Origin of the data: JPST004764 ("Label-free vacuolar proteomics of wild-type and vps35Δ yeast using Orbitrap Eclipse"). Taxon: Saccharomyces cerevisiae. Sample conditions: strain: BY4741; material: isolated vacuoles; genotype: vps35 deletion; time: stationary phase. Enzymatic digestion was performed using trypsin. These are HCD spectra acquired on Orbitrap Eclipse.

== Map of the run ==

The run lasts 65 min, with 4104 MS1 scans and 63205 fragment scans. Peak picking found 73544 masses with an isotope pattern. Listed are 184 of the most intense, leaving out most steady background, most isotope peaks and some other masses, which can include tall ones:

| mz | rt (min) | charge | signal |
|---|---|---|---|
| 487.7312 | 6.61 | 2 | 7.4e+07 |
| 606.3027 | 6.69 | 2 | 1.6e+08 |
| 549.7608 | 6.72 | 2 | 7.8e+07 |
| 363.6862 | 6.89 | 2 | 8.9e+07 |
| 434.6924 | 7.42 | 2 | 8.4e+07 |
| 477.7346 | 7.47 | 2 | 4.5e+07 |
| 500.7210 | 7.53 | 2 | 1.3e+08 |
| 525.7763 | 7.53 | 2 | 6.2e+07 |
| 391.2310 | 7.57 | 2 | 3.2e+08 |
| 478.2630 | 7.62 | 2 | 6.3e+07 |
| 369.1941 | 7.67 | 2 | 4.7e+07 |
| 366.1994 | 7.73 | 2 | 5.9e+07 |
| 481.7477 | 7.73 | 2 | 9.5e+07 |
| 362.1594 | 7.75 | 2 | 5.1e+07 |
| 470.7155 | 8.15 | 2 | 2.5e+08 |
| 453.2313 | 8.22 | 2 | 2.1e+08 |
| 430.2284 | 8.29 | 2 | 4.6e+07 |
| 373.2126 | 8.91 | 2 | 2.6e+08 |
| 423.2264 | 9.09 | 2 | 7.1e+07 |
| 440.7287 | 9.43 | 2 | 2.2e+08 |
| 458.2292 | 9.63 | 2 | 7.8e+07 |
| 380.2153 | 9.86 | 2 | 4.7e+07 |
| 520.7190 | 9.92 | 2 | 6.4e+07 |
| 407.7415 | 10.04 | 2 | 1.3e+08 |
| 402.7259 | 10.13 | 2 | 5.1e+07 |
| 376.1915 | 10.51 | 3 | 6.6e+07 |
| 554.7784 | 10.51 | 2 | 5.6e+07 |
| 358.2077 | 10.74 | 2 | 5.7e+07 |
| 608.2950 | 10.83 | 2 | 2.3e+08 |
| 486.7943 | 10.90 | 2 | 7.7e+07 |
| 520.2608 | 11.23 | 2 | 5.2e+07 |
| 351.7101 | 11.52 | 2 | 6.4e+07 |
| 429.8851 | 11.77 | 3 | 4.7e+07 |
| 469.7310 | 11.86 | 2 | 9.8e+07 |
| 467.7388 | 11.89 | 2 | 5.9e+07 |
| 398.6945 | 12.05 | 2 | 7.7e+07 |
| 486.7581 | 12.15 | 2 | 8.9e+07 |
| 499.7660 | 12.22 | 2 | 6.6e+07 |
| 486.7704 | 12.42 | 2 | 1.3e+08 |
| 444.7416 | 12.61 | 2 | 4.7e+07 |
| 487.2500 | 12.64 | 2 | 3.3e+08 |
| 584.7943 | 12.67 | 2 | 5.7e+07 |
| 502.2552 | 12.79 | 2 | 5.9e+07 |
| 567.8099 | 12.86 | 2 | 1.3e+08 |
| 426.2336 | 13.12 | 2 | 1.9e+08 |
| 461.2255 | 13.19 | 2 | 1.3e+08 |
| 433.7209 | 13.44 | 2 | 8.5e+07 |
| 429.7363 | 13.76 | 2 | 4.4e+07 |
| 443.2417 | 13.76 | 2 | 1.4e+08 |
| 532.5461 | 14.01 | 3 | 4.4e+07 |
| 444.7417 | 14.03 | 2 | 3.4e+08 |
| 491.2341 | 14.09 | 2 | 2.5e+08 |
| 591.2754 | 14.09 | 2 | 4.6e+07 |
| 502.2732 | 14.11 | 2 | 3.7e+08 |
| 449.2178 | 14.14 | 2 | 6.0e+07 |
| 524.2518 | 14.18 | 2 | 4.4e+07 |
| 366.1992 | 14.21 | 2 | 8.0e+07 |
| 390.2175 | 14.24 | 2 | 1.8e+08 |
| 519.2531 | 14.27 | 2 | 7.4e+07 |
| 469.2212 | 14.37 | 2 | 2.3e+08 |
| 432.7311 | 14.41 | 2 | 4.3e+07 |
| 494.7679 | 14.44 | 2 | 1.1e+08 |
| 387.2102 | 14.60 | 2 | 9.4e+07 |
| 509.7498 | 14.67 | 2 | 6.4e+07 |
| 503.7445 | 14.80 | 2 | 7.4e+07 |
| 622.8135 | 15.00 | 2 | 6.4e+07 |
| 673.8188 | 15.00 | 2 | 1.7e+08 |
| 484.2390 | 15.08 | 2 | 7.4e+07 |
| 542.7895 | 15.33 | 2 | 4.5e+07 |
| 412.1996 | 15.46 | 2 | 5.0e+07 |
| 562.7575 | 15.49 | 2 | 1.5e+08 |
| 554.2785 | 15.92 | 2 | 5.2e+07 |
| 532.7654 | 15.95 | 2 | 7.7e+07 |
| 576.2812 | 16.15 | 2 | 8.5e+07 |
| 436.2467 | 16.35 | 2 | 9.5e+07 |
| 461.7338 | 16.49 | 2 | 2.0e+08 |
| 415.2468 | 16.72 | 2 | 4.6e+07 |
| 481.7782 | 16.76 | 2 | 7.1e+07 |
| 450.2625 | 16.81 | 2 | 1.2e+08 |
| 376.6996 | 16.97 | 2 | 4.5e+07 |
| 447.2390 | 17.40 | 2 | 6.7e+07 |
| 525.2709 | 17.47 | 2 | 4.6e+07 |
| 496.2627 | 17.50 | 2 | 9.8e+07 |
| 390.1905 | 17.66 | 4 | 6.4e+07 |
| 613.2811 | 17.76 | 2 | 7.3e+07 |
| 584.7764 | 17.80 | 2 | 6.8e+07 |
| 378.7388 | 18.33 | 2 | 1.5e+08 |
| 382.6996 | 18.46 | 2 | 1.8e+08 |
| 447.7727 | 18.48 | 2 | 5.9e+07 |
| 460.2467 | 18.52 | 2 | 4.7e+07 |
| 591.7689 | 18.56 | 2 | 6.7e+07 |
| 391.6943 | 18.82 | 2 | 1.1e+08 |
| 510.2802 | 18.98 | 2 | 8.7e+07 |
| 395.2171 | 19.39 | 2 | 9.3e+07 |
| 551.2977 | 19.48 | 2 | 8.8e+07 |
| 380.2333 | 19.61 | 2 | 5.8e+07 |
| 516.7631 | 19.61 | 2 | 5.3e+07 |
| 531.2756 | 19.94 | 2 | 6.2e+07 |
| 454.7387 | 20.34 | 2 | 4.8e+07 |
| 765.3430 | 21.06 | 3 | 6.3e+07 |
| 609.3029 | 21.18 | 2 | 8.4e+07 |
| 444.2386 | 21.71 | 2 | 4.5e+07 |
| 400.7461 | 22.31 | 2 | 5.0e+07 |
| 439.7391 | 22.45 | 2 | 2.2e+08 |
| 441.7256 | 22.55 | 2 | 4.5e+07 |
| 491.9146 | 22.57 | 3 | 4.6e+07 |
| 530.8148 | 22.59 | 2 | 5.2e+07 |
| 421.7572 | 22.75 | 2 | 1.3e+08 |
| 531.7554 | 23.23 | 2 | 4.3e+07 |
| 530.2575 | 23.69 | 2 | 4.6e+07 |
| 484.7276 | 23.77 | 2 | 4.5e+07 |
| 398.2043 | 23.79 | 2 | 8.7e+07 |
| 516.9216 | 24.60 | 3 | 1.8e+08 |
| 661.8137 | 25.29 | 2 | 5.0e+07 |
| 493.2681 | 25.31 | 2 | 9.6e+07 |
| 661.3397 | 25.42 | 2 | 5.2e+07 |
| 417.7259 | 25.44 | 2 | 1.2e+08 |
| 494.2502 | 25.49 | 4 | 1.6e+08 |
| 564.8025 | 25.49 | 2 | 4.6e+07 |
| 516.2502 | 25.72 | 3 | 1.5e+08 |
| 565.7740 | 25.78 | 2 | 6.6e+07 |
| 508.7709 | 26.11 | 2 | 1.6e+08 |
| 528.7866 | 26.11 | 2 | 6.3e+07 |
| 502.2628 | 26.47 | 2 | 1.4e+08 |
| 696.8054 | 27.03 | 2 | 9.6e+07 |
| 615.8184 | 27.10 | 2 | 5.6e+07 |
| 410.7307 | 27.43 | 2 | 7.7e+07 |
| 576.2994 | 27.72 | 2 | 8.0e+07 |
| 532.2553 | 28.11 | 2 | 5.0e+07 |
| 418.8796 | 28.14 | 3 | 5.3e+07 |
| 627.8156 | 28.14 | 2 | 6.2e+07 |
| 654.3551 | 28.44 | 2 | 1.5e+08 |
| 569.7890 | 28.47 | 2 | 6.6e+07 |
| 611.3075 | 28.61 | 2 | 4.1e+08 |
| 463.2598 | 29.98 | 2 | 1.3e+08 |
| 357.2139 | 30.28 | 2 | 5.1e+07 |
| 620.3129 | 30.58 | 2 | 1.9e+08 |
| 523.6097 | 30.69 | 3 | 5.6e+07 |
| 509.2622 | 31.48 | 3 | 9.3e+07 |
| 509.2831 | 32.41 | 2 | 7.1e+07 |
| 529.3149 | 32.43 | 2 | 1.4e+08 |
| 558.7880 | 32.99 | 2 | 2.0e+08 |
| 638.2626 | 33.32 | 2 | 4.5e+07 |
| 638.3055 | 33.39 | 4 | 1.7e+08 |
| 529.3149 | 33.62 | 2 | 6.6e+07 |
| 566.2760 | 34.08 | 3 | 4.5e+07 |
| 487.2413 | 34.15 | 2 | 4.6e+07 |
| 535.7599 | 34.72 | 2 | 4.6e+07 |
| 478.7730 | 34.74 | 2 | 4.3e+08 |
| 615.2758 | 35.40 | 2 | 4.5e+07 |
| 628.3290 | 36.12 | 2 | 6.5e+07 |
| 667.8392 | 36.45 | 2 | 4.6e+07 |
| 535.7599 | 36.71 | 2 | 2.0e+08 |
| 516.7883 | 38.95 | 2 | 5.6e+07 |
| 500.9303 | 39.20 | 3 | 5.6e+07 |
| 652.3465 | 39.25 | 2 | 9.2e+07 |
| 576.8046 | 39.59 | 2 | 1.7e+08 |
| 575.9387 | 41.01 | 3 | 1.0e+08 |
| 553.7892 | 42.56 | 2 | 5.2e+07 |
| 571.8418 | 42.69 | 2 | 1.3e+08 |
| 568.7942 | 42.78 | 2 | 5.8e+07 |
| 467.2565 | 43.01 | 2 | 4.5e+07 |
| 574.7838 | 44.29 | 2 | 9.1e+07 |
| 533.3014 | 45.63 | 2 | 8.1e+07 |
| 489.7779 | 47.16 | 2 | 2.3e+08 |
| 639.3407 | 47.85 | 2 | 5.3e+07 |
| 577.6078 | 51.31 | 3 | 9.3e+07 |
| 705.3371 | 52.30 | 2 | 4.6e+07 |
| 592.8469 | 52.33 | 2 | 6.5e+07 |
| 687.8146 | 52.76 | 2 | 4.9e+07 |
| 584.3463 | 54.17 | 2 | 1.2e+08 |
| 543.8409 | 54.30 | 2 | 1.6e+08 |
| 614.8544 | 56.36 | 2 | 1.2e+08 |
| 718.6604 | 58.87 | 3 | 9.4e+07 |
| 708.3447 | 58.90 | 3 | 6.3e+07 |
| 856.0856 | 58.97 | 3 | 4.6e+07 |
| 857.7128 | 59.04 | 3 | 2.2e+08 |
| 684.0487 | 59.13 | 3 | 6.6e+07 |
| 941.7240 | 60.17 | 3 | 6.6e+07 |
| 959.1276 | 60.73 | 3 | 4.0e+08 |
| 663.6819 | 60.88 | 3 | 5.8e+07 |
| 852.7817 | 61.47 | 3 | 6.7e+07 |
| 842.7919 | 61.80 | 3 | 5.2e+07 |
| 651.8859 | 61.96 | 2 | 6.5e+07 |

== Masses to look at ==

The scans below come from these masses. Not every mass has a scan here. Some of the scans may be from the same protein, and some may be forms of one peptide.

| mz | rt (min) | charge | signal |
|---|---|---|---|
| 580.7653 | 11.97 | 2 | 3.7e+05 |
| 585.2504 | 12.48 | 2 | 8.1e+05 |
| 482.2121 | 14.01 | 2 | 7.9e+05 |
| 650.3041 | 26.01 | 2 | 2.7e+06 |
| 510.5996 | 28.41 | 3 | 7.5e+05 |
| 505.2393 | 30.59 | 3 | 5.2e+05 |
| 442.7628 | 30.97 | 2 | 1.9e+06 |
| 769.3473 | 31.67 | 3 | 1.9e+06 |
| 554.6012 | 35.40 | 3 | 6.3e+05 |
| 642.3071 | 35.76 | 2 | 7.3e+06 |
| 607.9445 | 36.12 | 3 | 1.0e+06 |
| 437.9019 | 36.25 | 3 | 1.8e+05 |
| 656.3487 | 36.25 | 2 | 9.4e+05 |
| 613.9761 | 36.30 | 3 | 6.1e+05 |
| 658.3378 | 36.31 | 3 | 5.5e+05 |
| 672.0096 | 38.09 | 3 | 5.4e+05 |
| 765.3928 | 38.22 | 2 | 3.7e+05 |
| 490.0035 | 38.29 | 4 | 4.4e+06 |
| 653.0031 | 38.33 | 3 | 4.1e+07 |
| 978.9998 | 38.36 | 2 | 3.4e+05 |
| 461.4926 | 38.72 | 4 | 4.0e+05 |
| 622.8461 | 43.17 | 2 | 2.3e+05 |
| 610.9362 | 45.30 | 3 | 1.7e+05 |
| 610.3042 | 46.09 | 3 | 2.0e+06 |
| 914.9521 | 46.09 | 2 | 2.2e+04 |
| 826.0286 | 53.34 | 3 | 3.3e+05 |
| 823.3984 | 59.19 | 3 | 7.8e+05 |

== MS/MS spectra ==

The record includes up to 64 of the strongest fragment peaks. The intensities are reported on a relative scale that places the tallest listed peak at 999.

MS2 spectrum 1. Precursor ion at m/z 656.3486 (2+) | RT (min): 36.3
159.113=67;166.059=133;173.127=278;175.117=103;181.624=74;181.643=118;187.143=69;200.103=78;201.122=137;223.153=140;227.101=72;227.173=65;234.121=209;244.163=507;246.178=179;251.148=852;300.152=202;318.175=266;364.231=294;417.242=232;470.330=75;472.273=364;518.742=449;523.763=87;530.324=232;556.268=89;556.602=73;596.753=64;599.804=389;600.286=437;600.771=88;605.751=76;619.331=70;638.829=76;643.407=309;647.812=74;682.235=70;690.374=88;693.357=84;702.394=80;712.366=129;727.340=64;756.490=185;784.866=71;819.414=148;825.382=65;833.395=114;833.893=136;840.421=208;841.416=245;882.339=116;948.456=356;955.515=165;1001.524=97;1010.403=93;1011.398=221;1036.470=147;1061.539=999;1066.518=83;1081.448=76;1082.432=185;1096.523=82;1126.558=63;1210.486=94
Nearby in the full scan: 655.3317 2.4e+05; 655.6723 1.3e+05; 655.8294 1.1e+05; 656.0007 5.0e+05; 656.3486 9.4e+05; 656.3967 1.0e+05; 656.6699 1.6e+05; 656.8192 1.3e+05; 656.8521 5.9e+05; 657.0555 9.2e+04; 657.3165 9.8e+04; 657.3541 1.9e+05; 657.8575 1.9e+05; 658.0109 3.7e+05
Peptide candidates:
1. LHLEEAFPEVK | 0.99
From: Adenine phosphoribosyltransferase 1 (APT1, P49435)
Fragment assignments: a2 (223.153) | y2 (246.178) | b2 (251.148) | b3 (364.231) | y4 (472.273) | y10++ (599.804) | y5 (619.331) | y6 (690.374) | b6 (693.357) | y7 (819.414) | b7 (840.421) | y8 (948.456) | y9 (1061.539) | b9 (1066.518)

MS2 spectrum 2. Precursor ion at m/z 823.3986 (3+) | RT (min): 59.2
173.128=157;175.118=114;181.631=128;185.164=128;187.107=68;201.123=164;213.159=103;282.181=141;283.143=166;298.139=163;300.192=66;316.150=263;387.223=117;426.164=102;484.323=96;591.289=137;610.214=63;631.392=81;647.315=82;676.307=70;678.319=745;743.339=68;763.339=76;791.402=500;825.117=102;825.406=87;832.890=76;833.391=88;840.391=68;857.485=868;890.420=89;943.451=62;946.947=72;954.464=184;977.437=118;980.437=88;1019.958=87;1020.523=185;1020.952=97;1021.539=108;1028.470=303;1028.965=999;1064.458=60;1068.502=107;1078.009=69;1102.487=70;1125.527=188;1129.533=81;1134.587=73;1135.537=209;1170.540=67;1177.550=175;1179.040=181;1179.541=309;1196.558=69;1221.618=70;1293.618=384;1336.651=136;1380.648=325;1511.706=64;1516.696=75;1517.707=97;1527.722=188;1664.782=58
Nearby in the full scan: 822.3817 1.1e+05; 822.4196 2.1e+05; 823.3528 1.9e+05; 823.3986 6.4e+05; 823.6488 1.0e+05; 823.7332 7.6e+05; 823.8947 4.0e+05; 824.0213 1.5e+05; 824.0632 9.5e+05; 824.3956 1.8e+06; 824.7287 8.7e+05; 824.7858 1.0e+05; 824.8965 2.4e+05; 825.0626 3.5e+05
Peptide candidates: unknown

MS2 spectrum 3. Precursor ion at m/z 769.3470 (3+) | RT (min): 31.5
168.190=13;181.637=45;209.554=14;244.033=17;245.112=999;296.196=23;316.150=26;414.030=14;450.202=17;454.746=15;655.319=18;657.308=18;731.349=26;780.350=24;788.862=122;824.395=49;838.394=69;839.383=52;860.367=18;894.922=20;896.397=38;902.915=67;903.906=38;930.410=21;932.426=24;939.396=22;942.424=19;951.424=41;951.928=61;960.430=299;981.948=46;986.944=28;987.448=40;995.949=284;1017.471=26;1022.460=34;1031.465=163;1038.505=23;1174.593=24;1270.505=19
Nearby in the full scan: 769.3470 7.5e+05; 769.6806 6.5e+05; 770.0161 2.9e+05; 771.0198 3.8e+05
Peptide candidates:
1. LSLTGGFSHHHATDDVEDAAPE | 0.90
From: 30 kDa heat shock protein (HSP30, P25619)
Fragment assignments: y2 (245.112) | b3-H2O (296.196) | y3 (316.150) | b14++ (731.349) | b15++ (788.862) | b16++ (838.394) | b17++ (902.915) | b18-H2O++ (951.424) | b18-H2O++ 13C (951.928) | b18++ (960.430) | b19-H2O++ (986.944) | b19-H2O++ 13C (987.448) | b19++ (995.949) | b20-H2O++ (1022.460) | b20++ (1031.465)

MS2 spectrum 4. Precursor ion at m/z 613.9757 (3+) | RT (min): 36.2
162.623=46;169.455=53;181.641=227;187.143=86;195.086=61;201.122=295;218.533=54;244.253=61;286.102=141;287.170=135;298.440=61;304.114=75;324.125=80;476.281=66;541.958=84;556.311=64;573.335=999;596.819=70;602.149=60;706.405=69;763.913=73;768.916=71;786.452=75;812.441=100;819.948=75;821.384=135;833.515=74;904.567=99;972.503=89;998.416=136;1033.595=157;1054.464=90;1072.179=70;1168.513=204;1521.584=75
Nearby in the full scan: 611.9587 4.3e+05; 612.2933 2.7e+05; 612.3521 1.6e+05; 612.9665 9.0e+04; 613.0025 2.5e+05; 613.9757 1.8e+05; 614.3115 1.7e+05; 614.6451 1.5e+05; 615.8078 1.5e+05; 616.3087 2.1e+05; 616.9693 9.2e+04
Peptide candidates:
1. DSTLSNHLADNVPSTLR | 0.90
From: Adenylate cyclase (CYR1, P08678)
Fragment assignments: int(LS) (201.122) | b3-H2O (286.102) | y5++ (287.170) | b3 (304.114) | y4 (476.281) | y5-NH3 (556.311) | y5 (573.335) | y14++ (768.916) | y7 (786.452) | y9 (972.503) | b10 (1054.464) | b11 (1168.513)

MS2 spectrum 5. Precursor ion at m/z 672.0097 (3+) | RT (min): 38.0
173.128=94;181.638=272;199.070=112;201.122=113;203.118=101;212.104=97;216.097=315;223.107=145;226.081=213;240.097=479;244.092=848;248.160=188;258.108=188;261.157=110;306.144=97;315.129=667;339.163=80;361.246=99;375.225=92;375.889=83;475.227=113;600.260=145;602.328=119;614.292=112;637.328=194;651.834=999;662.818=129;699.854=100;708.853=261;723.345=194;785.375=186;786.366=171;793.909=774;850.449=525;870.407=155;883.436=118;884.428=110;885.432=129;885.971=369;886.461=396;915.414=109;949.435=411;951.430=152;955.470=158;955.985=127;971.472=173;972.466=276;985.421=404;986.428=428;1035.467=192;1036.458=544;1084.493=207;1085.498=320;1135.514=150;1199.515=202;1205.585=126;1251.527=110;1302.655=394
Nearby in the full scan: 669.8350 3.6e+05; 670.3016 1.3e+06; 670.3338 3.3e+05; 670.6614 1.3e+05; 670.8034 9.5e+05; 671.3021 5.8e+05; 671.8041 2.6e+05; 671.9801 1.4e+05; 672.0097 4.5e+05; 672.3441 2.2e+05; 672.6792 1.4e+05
Peptide candidates:
1. NEALGLNPPHGLDM[Carbamidomethyl]HITK | 0.20
2. NEALGLNPPHGLDMH[Carbamidomethyl]ITK | 0.05
3. NEALGLNPPH[Carbamidomethyl]GLDMHITK | 0.05
4. NEALGLNPPHGLD[Carbamidomethyl]MHITK | 0.05
The doubt is over which residue is modified.
From: 30 kDa heat shock protein (HSP30, P25619), if the peptide is right
Fragment assignments, taking the likeliest candidate: int(NP) (212.104) | a2 (216.097) | b2-H2O (226.081) | b2 (244.092) | y2 (248.160) | b3 (315.129) | y3 (361.246) | y11++ (651.834) | y12-H2O++ (699.854) | y12++ (708.853) | y14++ (793.909) | y15++ (850.449) | y16++ (885.971) | y11 (1302.655)

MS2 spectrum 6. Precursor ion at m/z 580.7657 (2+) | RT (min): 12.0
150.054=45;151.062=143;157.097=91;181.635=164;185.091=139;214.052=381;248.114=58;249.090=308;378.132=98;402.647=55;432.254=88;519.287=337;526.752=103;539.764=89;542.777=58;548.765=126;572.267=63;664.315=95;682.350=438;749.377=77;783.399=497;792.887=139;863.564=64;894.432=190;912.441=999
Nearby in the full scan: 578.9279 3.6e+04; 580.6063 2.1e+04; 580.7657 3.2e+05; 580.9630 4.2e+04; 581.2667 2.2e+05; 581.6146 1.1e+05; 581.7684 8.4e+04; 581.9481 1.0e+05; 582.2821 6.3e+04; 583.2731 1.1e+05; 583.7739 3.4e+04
Peptide candidates:
1. TM[Oxidation]ETYSGVTR | 0.99
From: Replication factor C subunit 2 (RFC2, P40348)
Fragment assignments: int(GV) (157.097) | b2-CH4SO (185.091) | b2 (249.090) | b3 (378.132) | y4 (432.254) | y5 (519.287) | p-CH4SO++ (548.765) | y6 (682.350) | y7 (783.399) | y8-H2O (894.432) | y8 (912.441)

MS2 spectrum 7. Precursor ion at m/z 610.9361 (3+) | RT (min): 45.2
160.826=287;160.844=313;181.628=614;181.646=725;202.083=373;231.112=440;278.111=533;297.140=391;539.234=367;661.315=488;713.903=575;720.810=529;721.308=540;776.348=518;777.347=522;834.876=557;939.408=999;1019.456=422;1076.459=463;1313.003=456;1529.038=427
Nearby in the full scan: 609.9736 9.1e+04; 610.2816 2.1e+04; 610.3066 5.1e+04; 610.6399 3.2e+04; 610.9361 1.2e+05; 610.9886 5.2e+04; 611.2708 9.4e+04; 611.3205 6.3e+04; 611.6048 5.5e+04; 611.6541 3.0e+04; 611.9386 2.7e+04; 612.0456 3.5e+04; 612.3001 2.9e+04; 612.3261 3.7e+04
Peptide candidates:
1. YNISNYHYDWNWR | 0.99
From: Adenylate cyclase (CYR1, P08678)
Fragment assignments: b2 (278.111) | y4 (661.315) | y10++ (720.810) | y10++ 13C (721.308) | y5 (776.348) | y11++ (777.347) | y6 (939.408) | y7 (1076.459)

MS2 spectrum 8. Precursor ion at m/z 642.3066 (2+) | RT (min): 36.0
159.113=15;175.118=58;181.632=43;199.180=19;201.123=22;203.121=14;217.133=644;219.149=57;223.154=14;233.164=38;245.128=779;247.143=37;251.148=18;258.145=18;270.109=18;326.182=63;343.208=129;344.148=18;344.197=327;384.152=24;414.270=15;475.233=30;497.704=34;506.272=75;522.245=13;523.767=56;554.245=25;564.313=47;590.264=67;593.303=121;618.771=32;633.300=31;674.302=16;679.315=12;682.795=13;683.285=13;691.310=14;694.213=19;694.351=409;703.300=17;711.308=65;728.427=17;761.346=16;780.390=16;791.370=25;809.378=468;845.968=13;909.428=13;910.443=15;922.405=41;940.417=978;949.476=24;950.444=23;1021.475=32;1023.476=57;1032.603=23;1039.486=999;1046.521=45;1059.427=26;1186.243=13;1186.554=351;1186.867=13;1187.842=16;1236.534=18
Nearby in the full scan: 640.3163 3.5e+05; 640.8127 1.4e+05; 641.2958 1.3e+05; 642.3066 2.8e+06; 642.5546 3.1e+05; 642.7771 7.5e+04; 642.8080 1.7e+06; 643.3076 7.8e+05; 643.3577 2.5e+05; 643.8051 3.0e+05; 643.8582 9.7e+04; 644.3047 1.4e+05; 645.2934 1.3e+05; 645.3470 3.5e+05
Peptide candidates:
1. PFVMDTSYPAR | 0.99
From: Hexokinase-2 (HXK2, P04807)
Fragment assignments: y1 (175.118) | a2 (217.133) | int(FV-CO) (219.149) | b2 (245.128) | int(FV) (247.143) | b3-H2O (326.182) | y3 (343.208) | b3 (344.197) | b4 (475.233) | y4 (506.272) | b5 (590.264) | y5 (593.303) | p-H2O++ (633.300) | b6 (691.310) | y6 (694.351) | y7-H2O (791.370) | y7 (809.378) | y8-H2O (922.405) | y8 (940.417) | y9-H2O (1021.475) | y9 (1039.486) | y10 (1186.554)

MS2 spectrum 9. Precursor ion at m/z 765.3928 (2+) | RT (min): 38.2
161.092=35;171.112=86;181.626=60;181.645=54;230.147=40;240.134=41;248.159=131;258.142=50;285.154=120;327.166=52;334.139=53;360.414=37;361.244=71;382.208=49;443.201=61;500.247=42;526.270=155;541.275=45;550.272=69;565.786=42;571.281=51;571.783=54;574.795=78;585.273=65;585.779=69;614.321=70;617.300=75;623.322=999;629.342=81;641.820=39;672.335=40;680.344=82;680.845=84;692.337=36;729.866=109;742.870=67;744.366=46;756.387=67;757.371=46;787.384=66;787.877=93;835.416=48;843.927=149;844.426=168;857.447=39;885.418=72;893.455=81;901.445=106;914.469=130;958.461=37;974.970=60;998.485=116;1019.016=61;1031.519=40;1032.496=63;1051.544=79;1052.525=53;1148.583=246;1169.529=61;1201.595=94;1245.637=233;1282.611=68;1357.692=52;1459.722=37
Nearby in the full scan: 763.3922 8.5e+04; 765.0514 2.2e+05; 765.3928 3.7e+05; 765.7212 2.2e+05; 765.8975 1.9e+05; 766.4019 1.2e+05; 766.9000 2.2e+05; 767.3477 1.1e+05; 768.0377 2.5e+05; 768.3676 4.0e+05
Peptide candidates:
1. GLNPPHGLDMHITK | 0.99
From: 30 kDa heat shock protein (HSP30, P25619)
Fragment assignments: b2 (171.112) | y2-H2O (230.147) | y2 (248.159) | b3 (285.154) | y3 (361.244) | b4 (382.208) | y9++ (526.270) | y10-H2O++ (565.786) | y10++ (574.795) | b11++ (585.273) | b11++ 13C (585.779) | y11-H2O++ (614.321) | int(PPHGLD) (617.300) | y11++ (623.322) | y5 (629.342) | b12++ (641.820) | y12++ (680.344) | y12++ 13C (680.845) | b13++ (692.337) | y6 (744.366) | p-H2O++ (756.387) | y7 (857.447) | b9 (901.445) | y8 (914.469) | b10 (1032.496) | y9 (1051.544) | y10 (1148.583) | b11 (1169.529) | y11 (1245.637) | b12 (1282.611)

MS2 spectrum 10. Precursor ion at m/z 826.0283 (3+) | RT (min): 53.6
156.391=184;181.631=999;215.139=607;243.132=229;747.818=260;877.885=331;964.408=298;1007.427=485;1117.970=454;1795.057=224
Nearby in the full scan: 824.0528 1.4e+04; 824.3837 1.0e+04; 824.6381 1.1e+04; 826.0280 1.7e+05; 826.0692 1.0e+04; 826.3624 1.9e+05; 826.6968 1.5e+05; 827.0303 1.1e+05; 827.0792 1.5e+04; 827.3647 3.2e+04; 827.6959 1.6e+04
Peptide candidates:
1. ELGYSGDFIYDHAEGC[Carbamidomethyl]EISWK | 0.60
From: Nucleosome assembly protein (NAP1, P25293), if the peptide is right
Fragment assignments: a2 (215.139) | b2 (243.132) | y12++ (747.818) | y14++ (877.885) | y17++ (1007.427)

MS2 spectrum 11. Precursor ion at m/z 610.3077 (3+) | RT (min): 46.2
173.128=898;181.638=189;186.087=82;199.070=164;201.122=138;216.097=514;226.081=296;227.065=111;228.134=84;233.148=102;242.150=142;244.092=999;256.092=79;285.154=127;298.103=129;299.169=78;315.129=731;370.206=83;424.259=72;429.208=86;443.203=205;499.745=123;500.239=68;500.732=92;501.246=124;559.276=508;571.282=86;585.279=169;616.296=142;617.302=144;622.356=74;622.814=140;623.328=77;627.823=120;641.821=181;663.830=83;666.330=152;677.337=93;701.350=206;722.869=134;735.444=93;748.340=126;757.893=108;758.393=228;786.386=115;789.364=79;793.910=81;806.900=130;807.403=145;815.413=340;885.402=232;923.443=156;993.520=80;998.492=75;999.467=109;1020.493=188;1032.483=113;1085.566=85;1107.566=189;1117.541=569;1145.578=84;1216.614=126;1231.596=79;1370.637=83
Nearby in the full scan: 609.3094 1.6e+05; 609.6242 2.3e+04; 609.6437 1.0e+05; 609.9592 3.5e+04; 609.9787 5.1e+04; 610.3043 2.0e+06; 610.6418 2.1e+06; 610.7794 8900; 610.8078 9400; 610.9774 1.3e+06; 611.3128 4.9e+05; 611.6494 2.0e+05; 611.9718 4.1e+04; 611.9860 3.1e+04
Peptide candidates:
1. NEALGLNPPHGLDMHIT | 0.90
From: 30 kDa heat shock protein (HSP30, P25619)
Fragment assignments: a2 (216.097) | b2-H2O (226.081) | b2-NH3 (227.065) | int(LN) (228.134) | y2 (233.148) | int(ALG) (242.150) | b2 (244.092) | int(GLN) (285.154) | b3-NH3 (298.103) | b3 (315.129) | y3 (370.206) | y4 (501.246) | y10++ (559.276) | y11++ (616.296) | int(PPHGLD) (617.302) | y12-H2O++ (663.830) | y13++ (701.350) | y14++ (757.893) | y7 (786.386) | y8 (923.443) | y9 (1020.493) | y10 (1117.541) | y11 (1231.596)

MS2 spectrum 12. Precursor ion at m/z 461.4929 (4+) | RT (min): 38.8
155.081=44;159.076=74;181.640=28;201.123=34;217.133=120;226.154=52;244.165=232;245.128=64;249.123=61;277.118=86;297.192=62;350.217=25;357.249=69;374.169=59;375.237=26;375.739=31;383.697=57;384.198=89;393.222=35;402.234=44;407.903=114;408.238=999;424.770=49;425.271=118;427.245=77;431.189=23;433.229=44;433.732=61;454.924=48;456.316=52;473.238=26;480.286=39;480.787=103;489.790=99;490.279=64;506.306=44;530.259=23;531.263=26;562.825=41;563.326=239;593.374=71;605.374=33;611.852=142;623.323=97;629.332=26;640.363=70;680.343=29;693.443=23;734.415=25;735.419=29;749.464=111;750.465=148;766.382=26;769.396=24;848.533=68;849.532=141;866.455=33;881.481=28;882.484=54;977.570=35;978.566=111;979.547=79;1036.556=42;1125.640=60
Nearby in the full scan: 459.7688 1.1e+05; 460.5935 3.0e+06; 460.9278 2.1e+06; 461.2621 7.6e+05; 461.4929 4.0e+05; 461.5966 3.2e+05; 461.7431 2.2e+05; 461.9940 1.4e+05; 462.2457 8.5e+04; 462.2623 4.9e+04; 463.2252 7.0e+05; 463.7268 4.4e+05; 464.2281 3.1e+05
Peptide candidates:
1. EALGLNPPHGLDMHITK | 0.35
From: 30 kDa heat shock protein (HSP30, P25619), if the peptide is right
Fragment assignments: y4-H2O (480.286) | y11++ (623.323) | y5 (629.332) | y12++ (680.343)

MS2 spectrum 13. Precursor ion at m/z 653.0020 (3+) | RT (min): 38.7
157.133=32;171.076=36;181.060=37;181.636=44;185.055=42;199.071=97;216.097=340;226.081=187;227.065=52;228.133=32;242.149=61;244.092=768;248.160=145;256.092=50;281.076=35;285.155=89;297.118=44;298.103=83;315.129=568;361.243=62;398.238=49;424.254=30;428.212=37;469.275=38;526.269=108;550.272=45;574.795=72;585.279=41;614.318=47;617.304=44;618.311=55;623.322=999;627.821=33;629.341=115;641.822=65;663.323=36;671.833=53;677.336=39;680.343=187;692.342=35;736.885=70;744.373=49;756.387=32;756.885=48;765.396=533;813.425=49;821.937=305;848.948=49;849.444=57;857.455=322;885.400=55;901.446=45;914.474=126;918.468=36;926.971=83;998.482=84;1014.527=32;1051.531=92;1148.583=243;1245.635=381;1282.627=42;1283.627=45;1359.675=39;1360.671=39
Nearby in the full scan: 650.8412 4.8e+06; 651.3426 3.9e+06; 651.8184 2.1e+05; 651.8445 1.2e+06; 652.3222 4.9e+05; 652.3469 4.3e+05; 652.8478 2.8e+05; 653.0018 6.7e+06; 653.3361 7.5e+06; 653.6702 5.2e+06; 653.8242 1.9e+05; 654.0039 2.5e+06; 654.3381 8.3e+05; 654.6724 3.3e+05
Relative to scan 11, the neutral mass is about 128.08 Da heavier. Shared peaks include scan 11's b2 and b3. Shifted by that mass: scan 11's y4 to 629.341 (y5 here), y7 to 914.474 (y8 here), y8 to 1051.531 (y9 here), y9 to 1148.583 (y10 here), y10 to 1245.635 (y11 here).
Peptide candidates:
1. NEALGLNPPHGLDMHITK | 0.99
From: 30 kDa heat shock protein (HSP30, P25619)
Fragment assignments: a2 (216.097) | b2-H2O (226.081) | b2-NH3 (227.065) | int(LN) (228.133) | int(ALG) (242.149) | b2 (244.092) | y2 (248.160) | int(GLN) (285.155) | b3-H2O (297.118) | b3-NH3 (298.103) | b3 (315.129) | y3 (361.243) | int(LGLN) (398.238) | b4 (428.212) | y9++ (526.269) | y10++ (574.795) | y11-H2O++ (614.318) | int(PPHGLD) (617.304) | y11++ (623.322) | y5 (629.341) | y12-NH3++ (671.833) | y12++ (680.343) | y13++ (736.885) | y6 (744.373) | y14-H2O++ (756.387) | y14-NH3++ (756.885) | y14++ (765.396) | y15-NH3++ (813.425) | y15++ (821.937) | y16-NH3++ (848.948) | y16-NH3++ 13C (849.444) | y7 (857.455) | y8 (914.474) | y9 (1051.531) | y10 (1148.583) | y11 (1245.635) | y12 (1359.675) | y12 13C (1360.671)

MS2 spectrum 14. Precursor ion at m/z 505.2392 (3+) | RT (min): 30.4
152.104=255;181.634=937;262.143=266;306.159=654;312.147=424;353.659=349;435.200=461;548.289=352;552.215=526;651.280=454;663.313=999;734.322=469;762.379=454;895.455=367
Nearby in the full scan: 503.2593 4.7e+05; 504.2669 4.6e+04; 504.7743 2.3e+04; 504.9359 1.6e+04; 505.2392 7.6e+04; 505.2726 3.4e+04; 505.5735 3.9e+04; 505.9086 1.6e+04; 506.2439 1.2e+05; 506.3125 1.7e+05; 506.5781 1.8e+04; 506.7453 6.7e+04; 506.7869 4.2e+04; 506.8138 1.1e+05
Peptide candidates:
1. DNAHNVTVDLEMR | 0.99
From: Nucleosome assembly protein (NAP1, P25293)
Fragment assignments: y2 (306.159) | y3 (435.200) | y4 (548.289) | b5 (552.215) | b6 (651.280) | y5 (663.313) | b7-H2O (734.322) | y6 (762.379)

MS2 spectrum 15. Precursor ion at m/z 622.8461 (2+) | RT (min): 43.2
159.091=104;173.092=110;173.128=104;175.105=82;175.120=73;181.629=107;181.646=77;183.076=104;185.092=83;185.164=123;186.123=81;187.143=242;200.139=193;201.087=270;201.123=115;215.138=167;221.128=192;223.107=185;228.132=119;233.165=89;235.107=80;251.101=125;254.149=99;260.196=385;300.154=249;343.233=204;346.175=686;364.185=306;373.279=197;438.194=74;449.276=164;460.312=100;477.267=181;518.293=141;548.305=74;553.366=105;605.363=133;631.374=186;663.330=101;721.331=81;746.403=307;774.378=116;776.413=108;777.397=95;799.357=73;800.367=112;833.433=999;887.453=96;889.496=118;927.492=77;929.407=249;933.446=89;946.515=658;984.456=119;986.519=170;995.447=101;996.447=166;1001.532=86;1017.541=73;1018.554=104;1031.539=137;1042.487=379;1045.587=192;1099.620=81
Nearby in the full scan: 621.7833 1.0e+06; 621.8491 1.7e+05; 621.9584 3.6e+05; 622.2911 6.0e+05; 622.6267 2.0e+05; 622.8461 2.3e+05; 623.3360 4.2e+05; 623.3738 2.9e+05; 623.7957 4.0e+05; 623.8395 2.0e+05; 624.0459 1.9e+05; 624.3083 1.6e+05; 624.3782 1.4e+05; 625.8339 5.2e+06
Peptide candidates:
1. NLQLLDLSSNK | 0.90
From: Adenylate cyclase (CYR1, P08678)
Fragment assignments: a2 (200.139) | b2 (228.132) | y5 (548.305) | y6 (663.330) | y7 (776.413) | y8 (889.496) | y9 (1017.541)

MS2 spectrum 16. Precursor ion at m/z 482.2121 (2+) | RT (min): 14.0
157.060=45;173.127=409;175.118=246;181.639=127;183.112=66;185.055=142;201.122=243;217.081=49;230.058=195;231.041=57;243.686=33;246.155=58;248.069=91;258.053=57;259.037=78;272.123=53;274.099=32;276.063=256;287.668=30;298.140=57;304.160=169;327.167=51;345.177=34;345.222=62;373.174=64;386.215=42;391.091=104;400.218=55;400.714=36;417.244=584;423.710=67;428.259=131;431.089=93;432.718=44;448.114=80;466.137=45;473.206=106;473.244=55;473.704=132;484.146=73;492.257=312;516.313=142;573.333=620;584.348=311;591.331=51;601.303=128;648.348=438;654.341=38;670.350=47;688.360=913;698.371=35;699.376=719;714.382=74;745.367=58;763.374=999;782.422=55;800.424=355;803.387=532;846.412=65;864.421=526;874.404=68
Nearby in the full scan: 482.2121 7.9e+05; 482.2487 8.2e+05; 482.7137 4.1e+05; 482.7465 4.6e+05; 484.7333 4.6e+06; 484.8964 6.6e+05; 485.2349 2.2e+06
Peptide candidates:
1. C[Carbamidomethyl]DDGVLER | 0.99
From: Replication factor C subunit 2 (RFC2, P40348)
Fragment assignments: y1 (175.118) | a2 (248.069) | b2-H2O (258.053) | int(DGV) (272.123) | b2 (276.063) | y2 (304.160) | b3 (391.091) | y3-NH3 (400.218) | y3 (417.244) | b4 (448.114) | p-H2O++ (473.206) | p-NH3++ (473.704) | y4 (516.313) | y5 (573.333) | y6-H2O (670.350) | y6 (688.360) | y7 (803.387)
Another precursor seems to contribute: YSIQSGGPR [z=2] - y4 (386.215) | y5 (473.244) | y6 (601.303) | y7 (714.382)

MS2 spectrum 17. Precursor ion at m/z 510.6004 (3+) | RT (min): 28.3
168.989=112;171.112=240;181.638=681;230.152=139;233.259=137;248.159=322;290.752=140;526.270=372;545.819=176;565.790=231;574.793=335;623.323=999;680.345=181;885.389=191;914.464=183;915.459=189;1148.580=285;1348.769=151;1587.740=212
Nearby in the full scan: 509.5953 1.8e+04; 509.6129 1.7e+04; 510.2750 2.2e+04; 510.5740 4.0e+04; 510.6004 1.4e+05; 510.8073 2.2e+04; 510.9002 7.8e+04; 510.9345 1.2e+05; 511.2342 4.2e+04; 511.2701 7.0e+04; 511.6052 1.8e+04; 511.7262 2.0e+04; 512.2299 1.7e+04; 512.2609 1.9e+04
The same neutral mass as scan 9, in a different charge state, but 10 min earlier. Recurring here: that scan's b2, y2, y8, y9++, y10, y10++, y11++ and y12++.
Peptide candidates:
1. GLNPPHGLDMHITK | 0.90
From: 30 kDa heat shock protein (HSP30, P25619)
Fragment assignments: b2 (171.112) | y2-H2O (230.152) | y2 (248.159) | y9++ (526.270) | y10-H2O++ (565.790) | y10++ (574.793) | y11++ (623.323) | y12++ (680.345) | y8 (914.464) | y10 (1148.580)

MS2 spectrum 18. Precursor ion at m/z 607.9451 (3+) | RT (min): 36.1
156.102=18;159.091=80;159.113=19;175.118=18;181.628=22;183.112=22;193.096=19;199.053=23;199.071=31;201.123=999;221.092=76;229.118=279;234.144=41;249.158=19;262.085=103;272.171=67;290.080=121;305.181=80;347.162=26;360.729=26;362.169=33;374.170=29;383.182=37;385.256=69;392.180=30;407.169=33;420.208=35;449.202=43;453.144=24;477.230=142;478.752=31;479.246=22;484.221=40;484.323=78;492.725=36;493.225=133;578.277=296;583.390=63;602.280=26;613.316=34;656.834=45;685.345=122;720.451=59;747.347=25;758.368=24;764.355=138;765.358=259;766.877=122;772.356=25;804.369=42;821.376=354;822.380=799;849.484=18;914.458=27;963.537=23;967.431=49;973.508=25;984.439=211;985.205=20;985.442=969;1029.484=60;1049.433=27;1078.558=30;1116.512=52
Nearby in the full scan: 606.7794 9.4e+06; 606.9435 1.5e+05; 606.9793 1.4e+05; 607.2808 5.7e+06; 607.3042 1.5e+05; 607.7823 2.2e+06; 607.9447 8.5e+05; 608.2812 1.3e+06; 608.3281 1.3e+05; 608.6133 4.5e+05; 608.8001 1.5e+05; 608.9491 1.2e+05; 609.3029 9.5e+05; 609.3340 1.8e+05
Peptide candidates:
1. C[Carbamidomethyl]EYGSFDNEHVVLPR | 0.99
From: Hexokinase-2 (HXK2, P04807)
Fragment assignments: y1 (175.118) | a2 (262.085) | y2 (272.171) | b2 (290.080) | y6++ (360.729) | y3 (385.256) | b3 (453.144) | y4 (484.323) | y5 (583.390) | y10++ (613.316) | y11++ (656.834) | y12++ (685.345) | y6 (720.451) | y13-NH3++ (758.368) | y13++ (766.877) | y7 (849.484) | y8 (963.537) | y9 (1078.558)

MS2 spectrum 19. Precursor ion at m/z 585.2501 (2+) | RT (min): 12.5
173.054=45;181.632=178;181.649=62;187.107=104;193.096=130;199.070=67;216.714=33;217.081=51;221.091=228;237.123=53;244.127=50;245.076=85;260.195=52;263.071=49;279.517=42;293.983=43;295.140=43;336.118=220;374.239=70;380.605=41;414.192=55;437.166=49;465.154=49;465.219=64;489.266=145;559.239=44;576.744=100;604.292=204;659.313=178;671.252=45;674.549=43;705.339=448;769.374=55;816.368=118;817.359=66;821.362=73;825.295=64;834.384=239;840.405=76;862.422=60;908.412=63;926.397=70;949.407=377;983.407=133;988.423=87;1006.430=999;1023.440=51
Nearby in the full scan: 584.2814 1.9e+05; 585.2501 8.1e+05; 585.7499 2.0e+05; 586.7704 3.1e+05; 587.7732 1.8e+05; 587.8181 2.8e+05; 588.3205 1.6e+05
Peptide candidates:
1. YGDETDDNIK | 0.99
From: Adenylate cyclase (CYR1, P08678)
Fragment assignments: int(GD) (173.054) | a2 (193.096) | int(TD-H2O) (199.070) | int(TD) (217.081) | b2 (221.091) | int(DE) (245.076) | y2 (260.195) | b3 (336.118) | y3 (374.239) | y4 (489.266) | y5 (604.292) | y6 (705.339) | y7-H2O (816.368) | y7-NH3 (817.359) | y7 (834.384) | y8 (949.407) | y9-H2O (988.423) | y9 (1006.430)

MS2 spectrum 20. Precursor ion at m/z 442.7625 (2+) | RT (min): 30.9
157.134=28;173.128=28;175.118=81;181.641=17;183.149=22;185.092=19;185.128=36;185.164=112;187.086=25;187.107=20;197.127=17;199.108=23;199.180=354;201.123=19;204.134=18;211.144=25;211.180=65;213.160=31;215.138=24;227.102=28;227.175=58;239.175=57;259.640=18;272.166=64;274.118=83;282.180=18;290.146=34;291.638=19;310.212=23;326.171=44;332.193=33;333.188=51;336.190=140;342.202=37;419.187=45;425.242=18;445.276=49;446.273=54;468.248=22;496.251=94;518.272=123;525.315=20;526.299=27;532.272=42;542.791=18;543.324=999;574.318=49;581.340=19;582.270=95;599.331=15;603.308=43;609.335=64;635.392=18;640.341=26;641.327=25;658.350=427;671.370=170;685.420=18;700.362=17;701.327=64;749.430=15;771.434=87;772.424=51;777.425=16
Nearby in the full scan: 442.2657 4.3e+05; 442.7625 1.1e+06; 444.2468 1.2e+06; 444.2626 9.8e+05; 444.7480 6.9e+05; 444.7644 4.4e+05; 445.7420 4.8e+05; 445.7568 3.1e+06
Peptide candidates:
1. IIDPLASR | 0.99
From: Replication factor C subunit 2 (RFC2, P40348)
Fragment assignments: int(LA-CO) (157.134) | y1 (175.118) | int(PL-CO) (183.149) | int(LA) (185.128) | a2 (199.180) | int(PL) (211.144) | b2 (227.175) | y5++ (272.166) | int(PLA) (282.180) | int(IDP) (326.171) | y3 (333.188) | b3 (342.202) | y4 (446.273) | y5-H2O (525.315) | y5-NH3 (526.299) | y5 (543.324) | y6-H2O (640.341) | y6-NH3 (641.327) | y6 (658.350) | y7 (771.434)

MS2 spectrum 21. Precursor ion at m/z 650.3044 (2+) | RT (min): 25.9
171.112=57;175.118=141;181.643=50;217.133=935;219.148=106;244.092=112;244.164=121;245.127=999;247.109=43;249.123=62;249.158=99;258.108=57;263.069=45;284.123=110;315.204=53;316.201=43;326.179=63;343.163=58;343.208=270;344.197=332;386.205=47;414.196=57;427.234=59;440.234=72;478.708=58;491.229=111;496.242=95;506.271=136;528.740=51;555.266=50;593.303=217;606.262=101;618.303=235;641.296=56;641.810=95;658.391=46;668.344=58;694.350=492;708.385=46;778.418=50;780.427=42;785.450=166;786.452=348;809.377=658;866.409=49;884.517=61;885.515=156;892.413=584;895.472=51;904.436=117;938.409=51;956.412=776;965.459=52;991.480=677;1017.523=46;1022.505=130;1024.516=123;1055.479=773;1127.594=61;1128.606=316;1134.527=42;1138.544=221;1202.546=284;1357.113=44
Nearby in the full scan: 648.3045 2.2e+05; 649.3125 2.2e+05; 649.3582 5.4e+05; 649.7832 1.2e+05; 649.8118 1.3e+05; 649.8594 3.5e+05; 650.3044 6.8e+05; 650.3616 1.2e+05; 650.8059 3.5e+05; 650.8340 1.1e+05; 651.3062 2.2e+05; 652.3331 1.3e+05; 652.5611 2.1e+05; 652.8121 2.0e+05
Compared with scan 8, this peptide measures about 16.00 Da heavier. The peaks in common include scan 8's b2, b3, y1, y3, y4, y5, y6 and y7. Moved by the same mass: that scan's b4 to 491.229, b5 to 606.262, y8 to 956.412, y9 to 1055.479, y10 to 1202.546.
Peptide candidates:
1. PFVM[Oxidation]DTSYPAR | 0.99
From: Hexokinase-2 (HXK2, P04807)
Fragment assignments: y1 (175.118) | a2 (217.133) | b2 (245.127) | int(VM[Oxidation]) (247.109) | int(M[Oxidation]D) (263.069) | a3 (316.201) | y3-NH3 (326.179) | y3 (343.208) | b3 (344.197) | b4-CH4SO (427.234) | y8++ (478.708) | b4 (491.229) | y4 (506.271) | y5 (593.303) | b5 (606.262) | p-CH4SO++ (618.303) | p-H2O++ (641.296) | y6 (694.350) | y7 (809.377) | y8-CH4SO (892.413) | y8-H2O (938.409) | y8 (956.412) | y9-CH4SO (991.480) | y9 (1055.479) | y10-CH4SO (1138.544) | y10 (1202.546)

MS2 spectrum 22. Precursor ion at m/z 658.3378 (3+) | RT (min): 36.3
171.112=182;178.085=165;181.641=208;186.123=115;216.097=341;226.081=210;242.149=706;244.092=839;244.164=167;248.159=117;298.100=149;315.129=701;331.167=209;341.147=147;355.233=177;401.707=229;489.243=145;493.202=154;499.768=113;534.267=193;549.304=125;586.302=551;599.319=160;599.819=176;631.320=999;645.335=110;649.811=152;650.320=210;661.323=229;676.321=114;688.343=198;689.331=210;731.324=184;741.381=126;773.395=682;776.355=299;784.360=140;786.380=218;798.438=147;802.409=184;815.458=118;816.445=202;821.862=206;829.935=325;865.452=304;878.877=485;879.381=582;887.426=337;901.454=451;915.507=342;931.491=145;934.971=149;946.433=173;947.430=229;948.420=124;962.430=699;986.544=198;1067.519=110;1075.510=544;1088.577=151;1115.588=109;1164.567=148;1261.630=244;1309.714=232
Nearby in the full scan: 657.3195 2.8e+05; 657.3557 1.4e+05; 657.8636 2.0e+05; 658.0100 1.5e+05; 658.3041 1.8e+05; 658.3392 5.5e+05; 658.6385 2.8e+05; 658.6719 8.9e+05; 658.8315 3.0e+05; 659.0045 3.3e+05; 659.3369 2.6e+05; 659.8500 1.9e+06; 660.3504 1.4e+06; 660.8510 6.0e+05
Against scan 13, this peptide measures about 16.01 Da heavier. The peaks in common include scan 13's b2, b3 and y2. Moved by the same mass, divided by the ion's charge: that scan's y5 to 645.335, y9 to 1067.519, y9++ to 534.267, y10 to 1164.567, y11 to 1261.630.
Peptide candidates:
1. NEALGLNPPHGLDM[Oxidation]HITK | 0.90
From: 30 kDa heat shock protein (HSP30, P25619)
Fragment assignments: a2 (216.097) | b2-H2O (226.081) | b2 (244.092) | y2 (248.159) | b3-NH3 (298.100) | b3 (315.129) | y9++ (534.267) | y11-CH4SO++ (599.319) | y11-CH4SO++ 13C (599.819) | y11++ (631.320) | y5 (645.335) | y12++ (688.343) | y14++ (773.395) | y15++ (829.935) | y16++ (865.452) | y9 (1067.519) | y10 (1164.567) | y11 (1261.630)
Another precursor seems to contribute: LQLWDTAGQER [z=2] - b2 (242.149) | b3 (355.233) | y4 (489.243) | y6 (661.323) | y7 (776.355) | y8 (962.430) | y9 (1075.510)

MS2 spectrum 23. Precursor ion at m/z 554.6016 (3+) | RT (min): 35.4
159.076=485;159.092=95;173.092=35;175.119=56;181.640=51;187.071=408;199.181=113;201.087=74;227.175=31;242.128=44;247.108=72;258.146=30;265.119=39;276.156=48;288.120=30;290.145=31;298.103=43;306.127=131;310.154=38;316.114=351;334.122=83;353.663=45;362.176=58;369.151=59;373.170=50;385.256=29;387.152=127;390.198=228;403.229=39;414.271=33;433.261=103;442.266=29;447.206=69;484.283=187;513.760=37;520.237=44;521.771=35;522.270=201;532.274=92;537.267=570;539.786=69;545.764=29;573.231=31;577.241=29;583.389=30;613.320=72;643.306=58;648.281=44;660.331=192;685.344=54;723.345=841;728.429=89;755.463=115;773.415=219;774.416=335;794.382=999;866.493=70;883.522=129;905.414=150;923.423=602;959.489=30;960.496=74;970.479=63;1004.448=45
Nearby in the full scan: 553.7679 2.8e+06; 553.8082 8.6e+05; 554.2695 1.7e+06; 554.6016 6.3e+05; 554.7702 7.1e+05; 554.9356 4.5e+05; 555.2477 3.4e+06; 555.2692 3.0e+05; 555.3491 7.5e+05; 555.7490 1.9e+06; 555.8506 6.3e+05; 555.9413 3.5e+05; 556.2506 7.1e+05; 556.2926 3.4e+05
Compared with scan 18, this peptide measures about 160.03 Da lighter. The peaks in common include scan 18's y1, y3, y5, y10++ and y12++.
Peptide candidates:
1. EYGSFDNEHVVLPR | 0.55
From: Hexokinase-2 (HXK2, P04807), if the peptide is right
Fragment assignments: y1 (175.119) | a2 (265.119) | y3 (385.256) | y9++ (539.786) | y5 (583.389) | y10++ (613.320) | y12++ (685.344)

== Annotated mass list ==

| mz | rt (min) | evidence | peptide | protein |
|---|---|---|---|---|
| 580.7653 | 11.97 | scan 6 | TM[Oxidation]ETYSGVTR | RFC2 |
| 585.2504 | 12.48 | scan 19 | YGDETDDNIK | CYR1 |
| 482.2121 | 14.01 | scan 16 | C[Carbamidomethyl]DDGVLER | RFC2 |
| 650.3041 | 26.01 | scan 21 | PFVM[Oxidation]DTSYPAR | HXK2 |
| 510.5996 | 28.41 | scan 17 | GLNPPHGLDMHITK | HSP30 |
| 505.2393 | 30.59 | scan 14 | DNAHNVTVDLEMR | NAP1 |
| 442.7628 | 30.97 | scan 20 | IIDPLASR | RFC2 |
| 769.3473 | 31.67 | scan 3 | LSLTGGFSHHHATDDVEDAAPE | HSP30 |
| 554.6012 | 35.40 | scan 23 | EYGSFDNEHVVLPR (uncertain) | HXK2, if the peptide is right |
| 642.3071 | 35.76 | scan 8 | PFVMDTSYPAR | HXK2 |
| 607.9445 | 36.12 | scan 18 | C[Carbamidomethyl]EYGSFDNEHVVLPR | HXK2 |
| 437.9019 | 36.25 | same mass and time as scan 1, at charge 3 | LHLEEAFPEVK | APT1 |
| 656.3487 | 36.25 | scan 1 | LHLEEAFPEVK | APT1 |
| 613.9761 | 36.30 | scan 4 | DSTLSNHLADNVPSTLR | CYR1 |
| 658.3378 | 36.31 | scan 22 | NEALGLNPPHGLDM[Oxidation]HITK | HSP30 |
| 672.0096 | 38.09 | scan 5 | NEALGLNPPHGLDM[Carbamidomethyl]HITK (only a guess) | HSP30, if the peptide is right |
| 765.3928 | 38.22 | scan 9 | GLNPPHGLDMHITK | HSP30 |
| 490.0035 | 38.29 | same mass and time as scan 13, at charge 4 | NEALGLNPPHGLDMHITK | HSP30 |
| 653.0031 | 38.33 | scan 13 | NEALGLNPPHGLDMHITK | HSP30 |
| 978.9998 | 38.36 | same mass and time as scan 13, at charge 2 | NEALGLNPPHGLDMHITK | HSP30 |
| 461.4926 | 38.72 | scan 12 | EALGLNPPHGLDMHITK (only a guess) | HSP30, if the peptide is right |
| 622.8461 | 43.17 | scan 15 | NLQLLDLSSNK | CYR1 |
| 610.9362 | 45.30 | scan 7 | YNISNYHYDWNWR | CYR1 |
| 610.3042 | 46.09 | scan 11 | NEALGLNPPHGLDMHIT | HSP30 |
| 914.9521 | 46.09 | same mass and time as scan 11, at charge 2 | NEALGLNPPHGLDMHIT | HSP30 |
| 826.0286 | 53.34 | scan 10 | ELGYSGDFIYDHAEGC[Carbamidomethyl]EISWK (uncertain) | NAP1, if the peptide is right |
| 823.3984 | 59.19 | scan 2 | not assigned | - |

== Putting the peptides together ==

- Scans 3, 9, 11, 13, 17 and 22: 4 peptides of 30 kDa heat shock protein (HSP30, P25619). These scans cover residues 12-29 and 279-300 of its 332 residues. Scans 5 and 12 may belong here too.
- Scans 4, 7, 15 and 19: 4 peptides of Adenylate cyclase (CYR1, P08678). These scans cover residues 214-230, 910-920, 1271-1283 and 1424-1433 of its 2026 residues.
- Scans 6, 16 and 20: 3 peptides of Replication factor C subunit 2 (RFC2, P40348). These scans cover residues 156-165, 176-183 and 212-219 of its 353 residues.
- Scans 8, 18 and 21: 2 peptides of Hexokinase-2 (HXK2, P04807). These scans cover residues 268-282 and 339-349 of its 486 residues. Scan 23 may belong here too.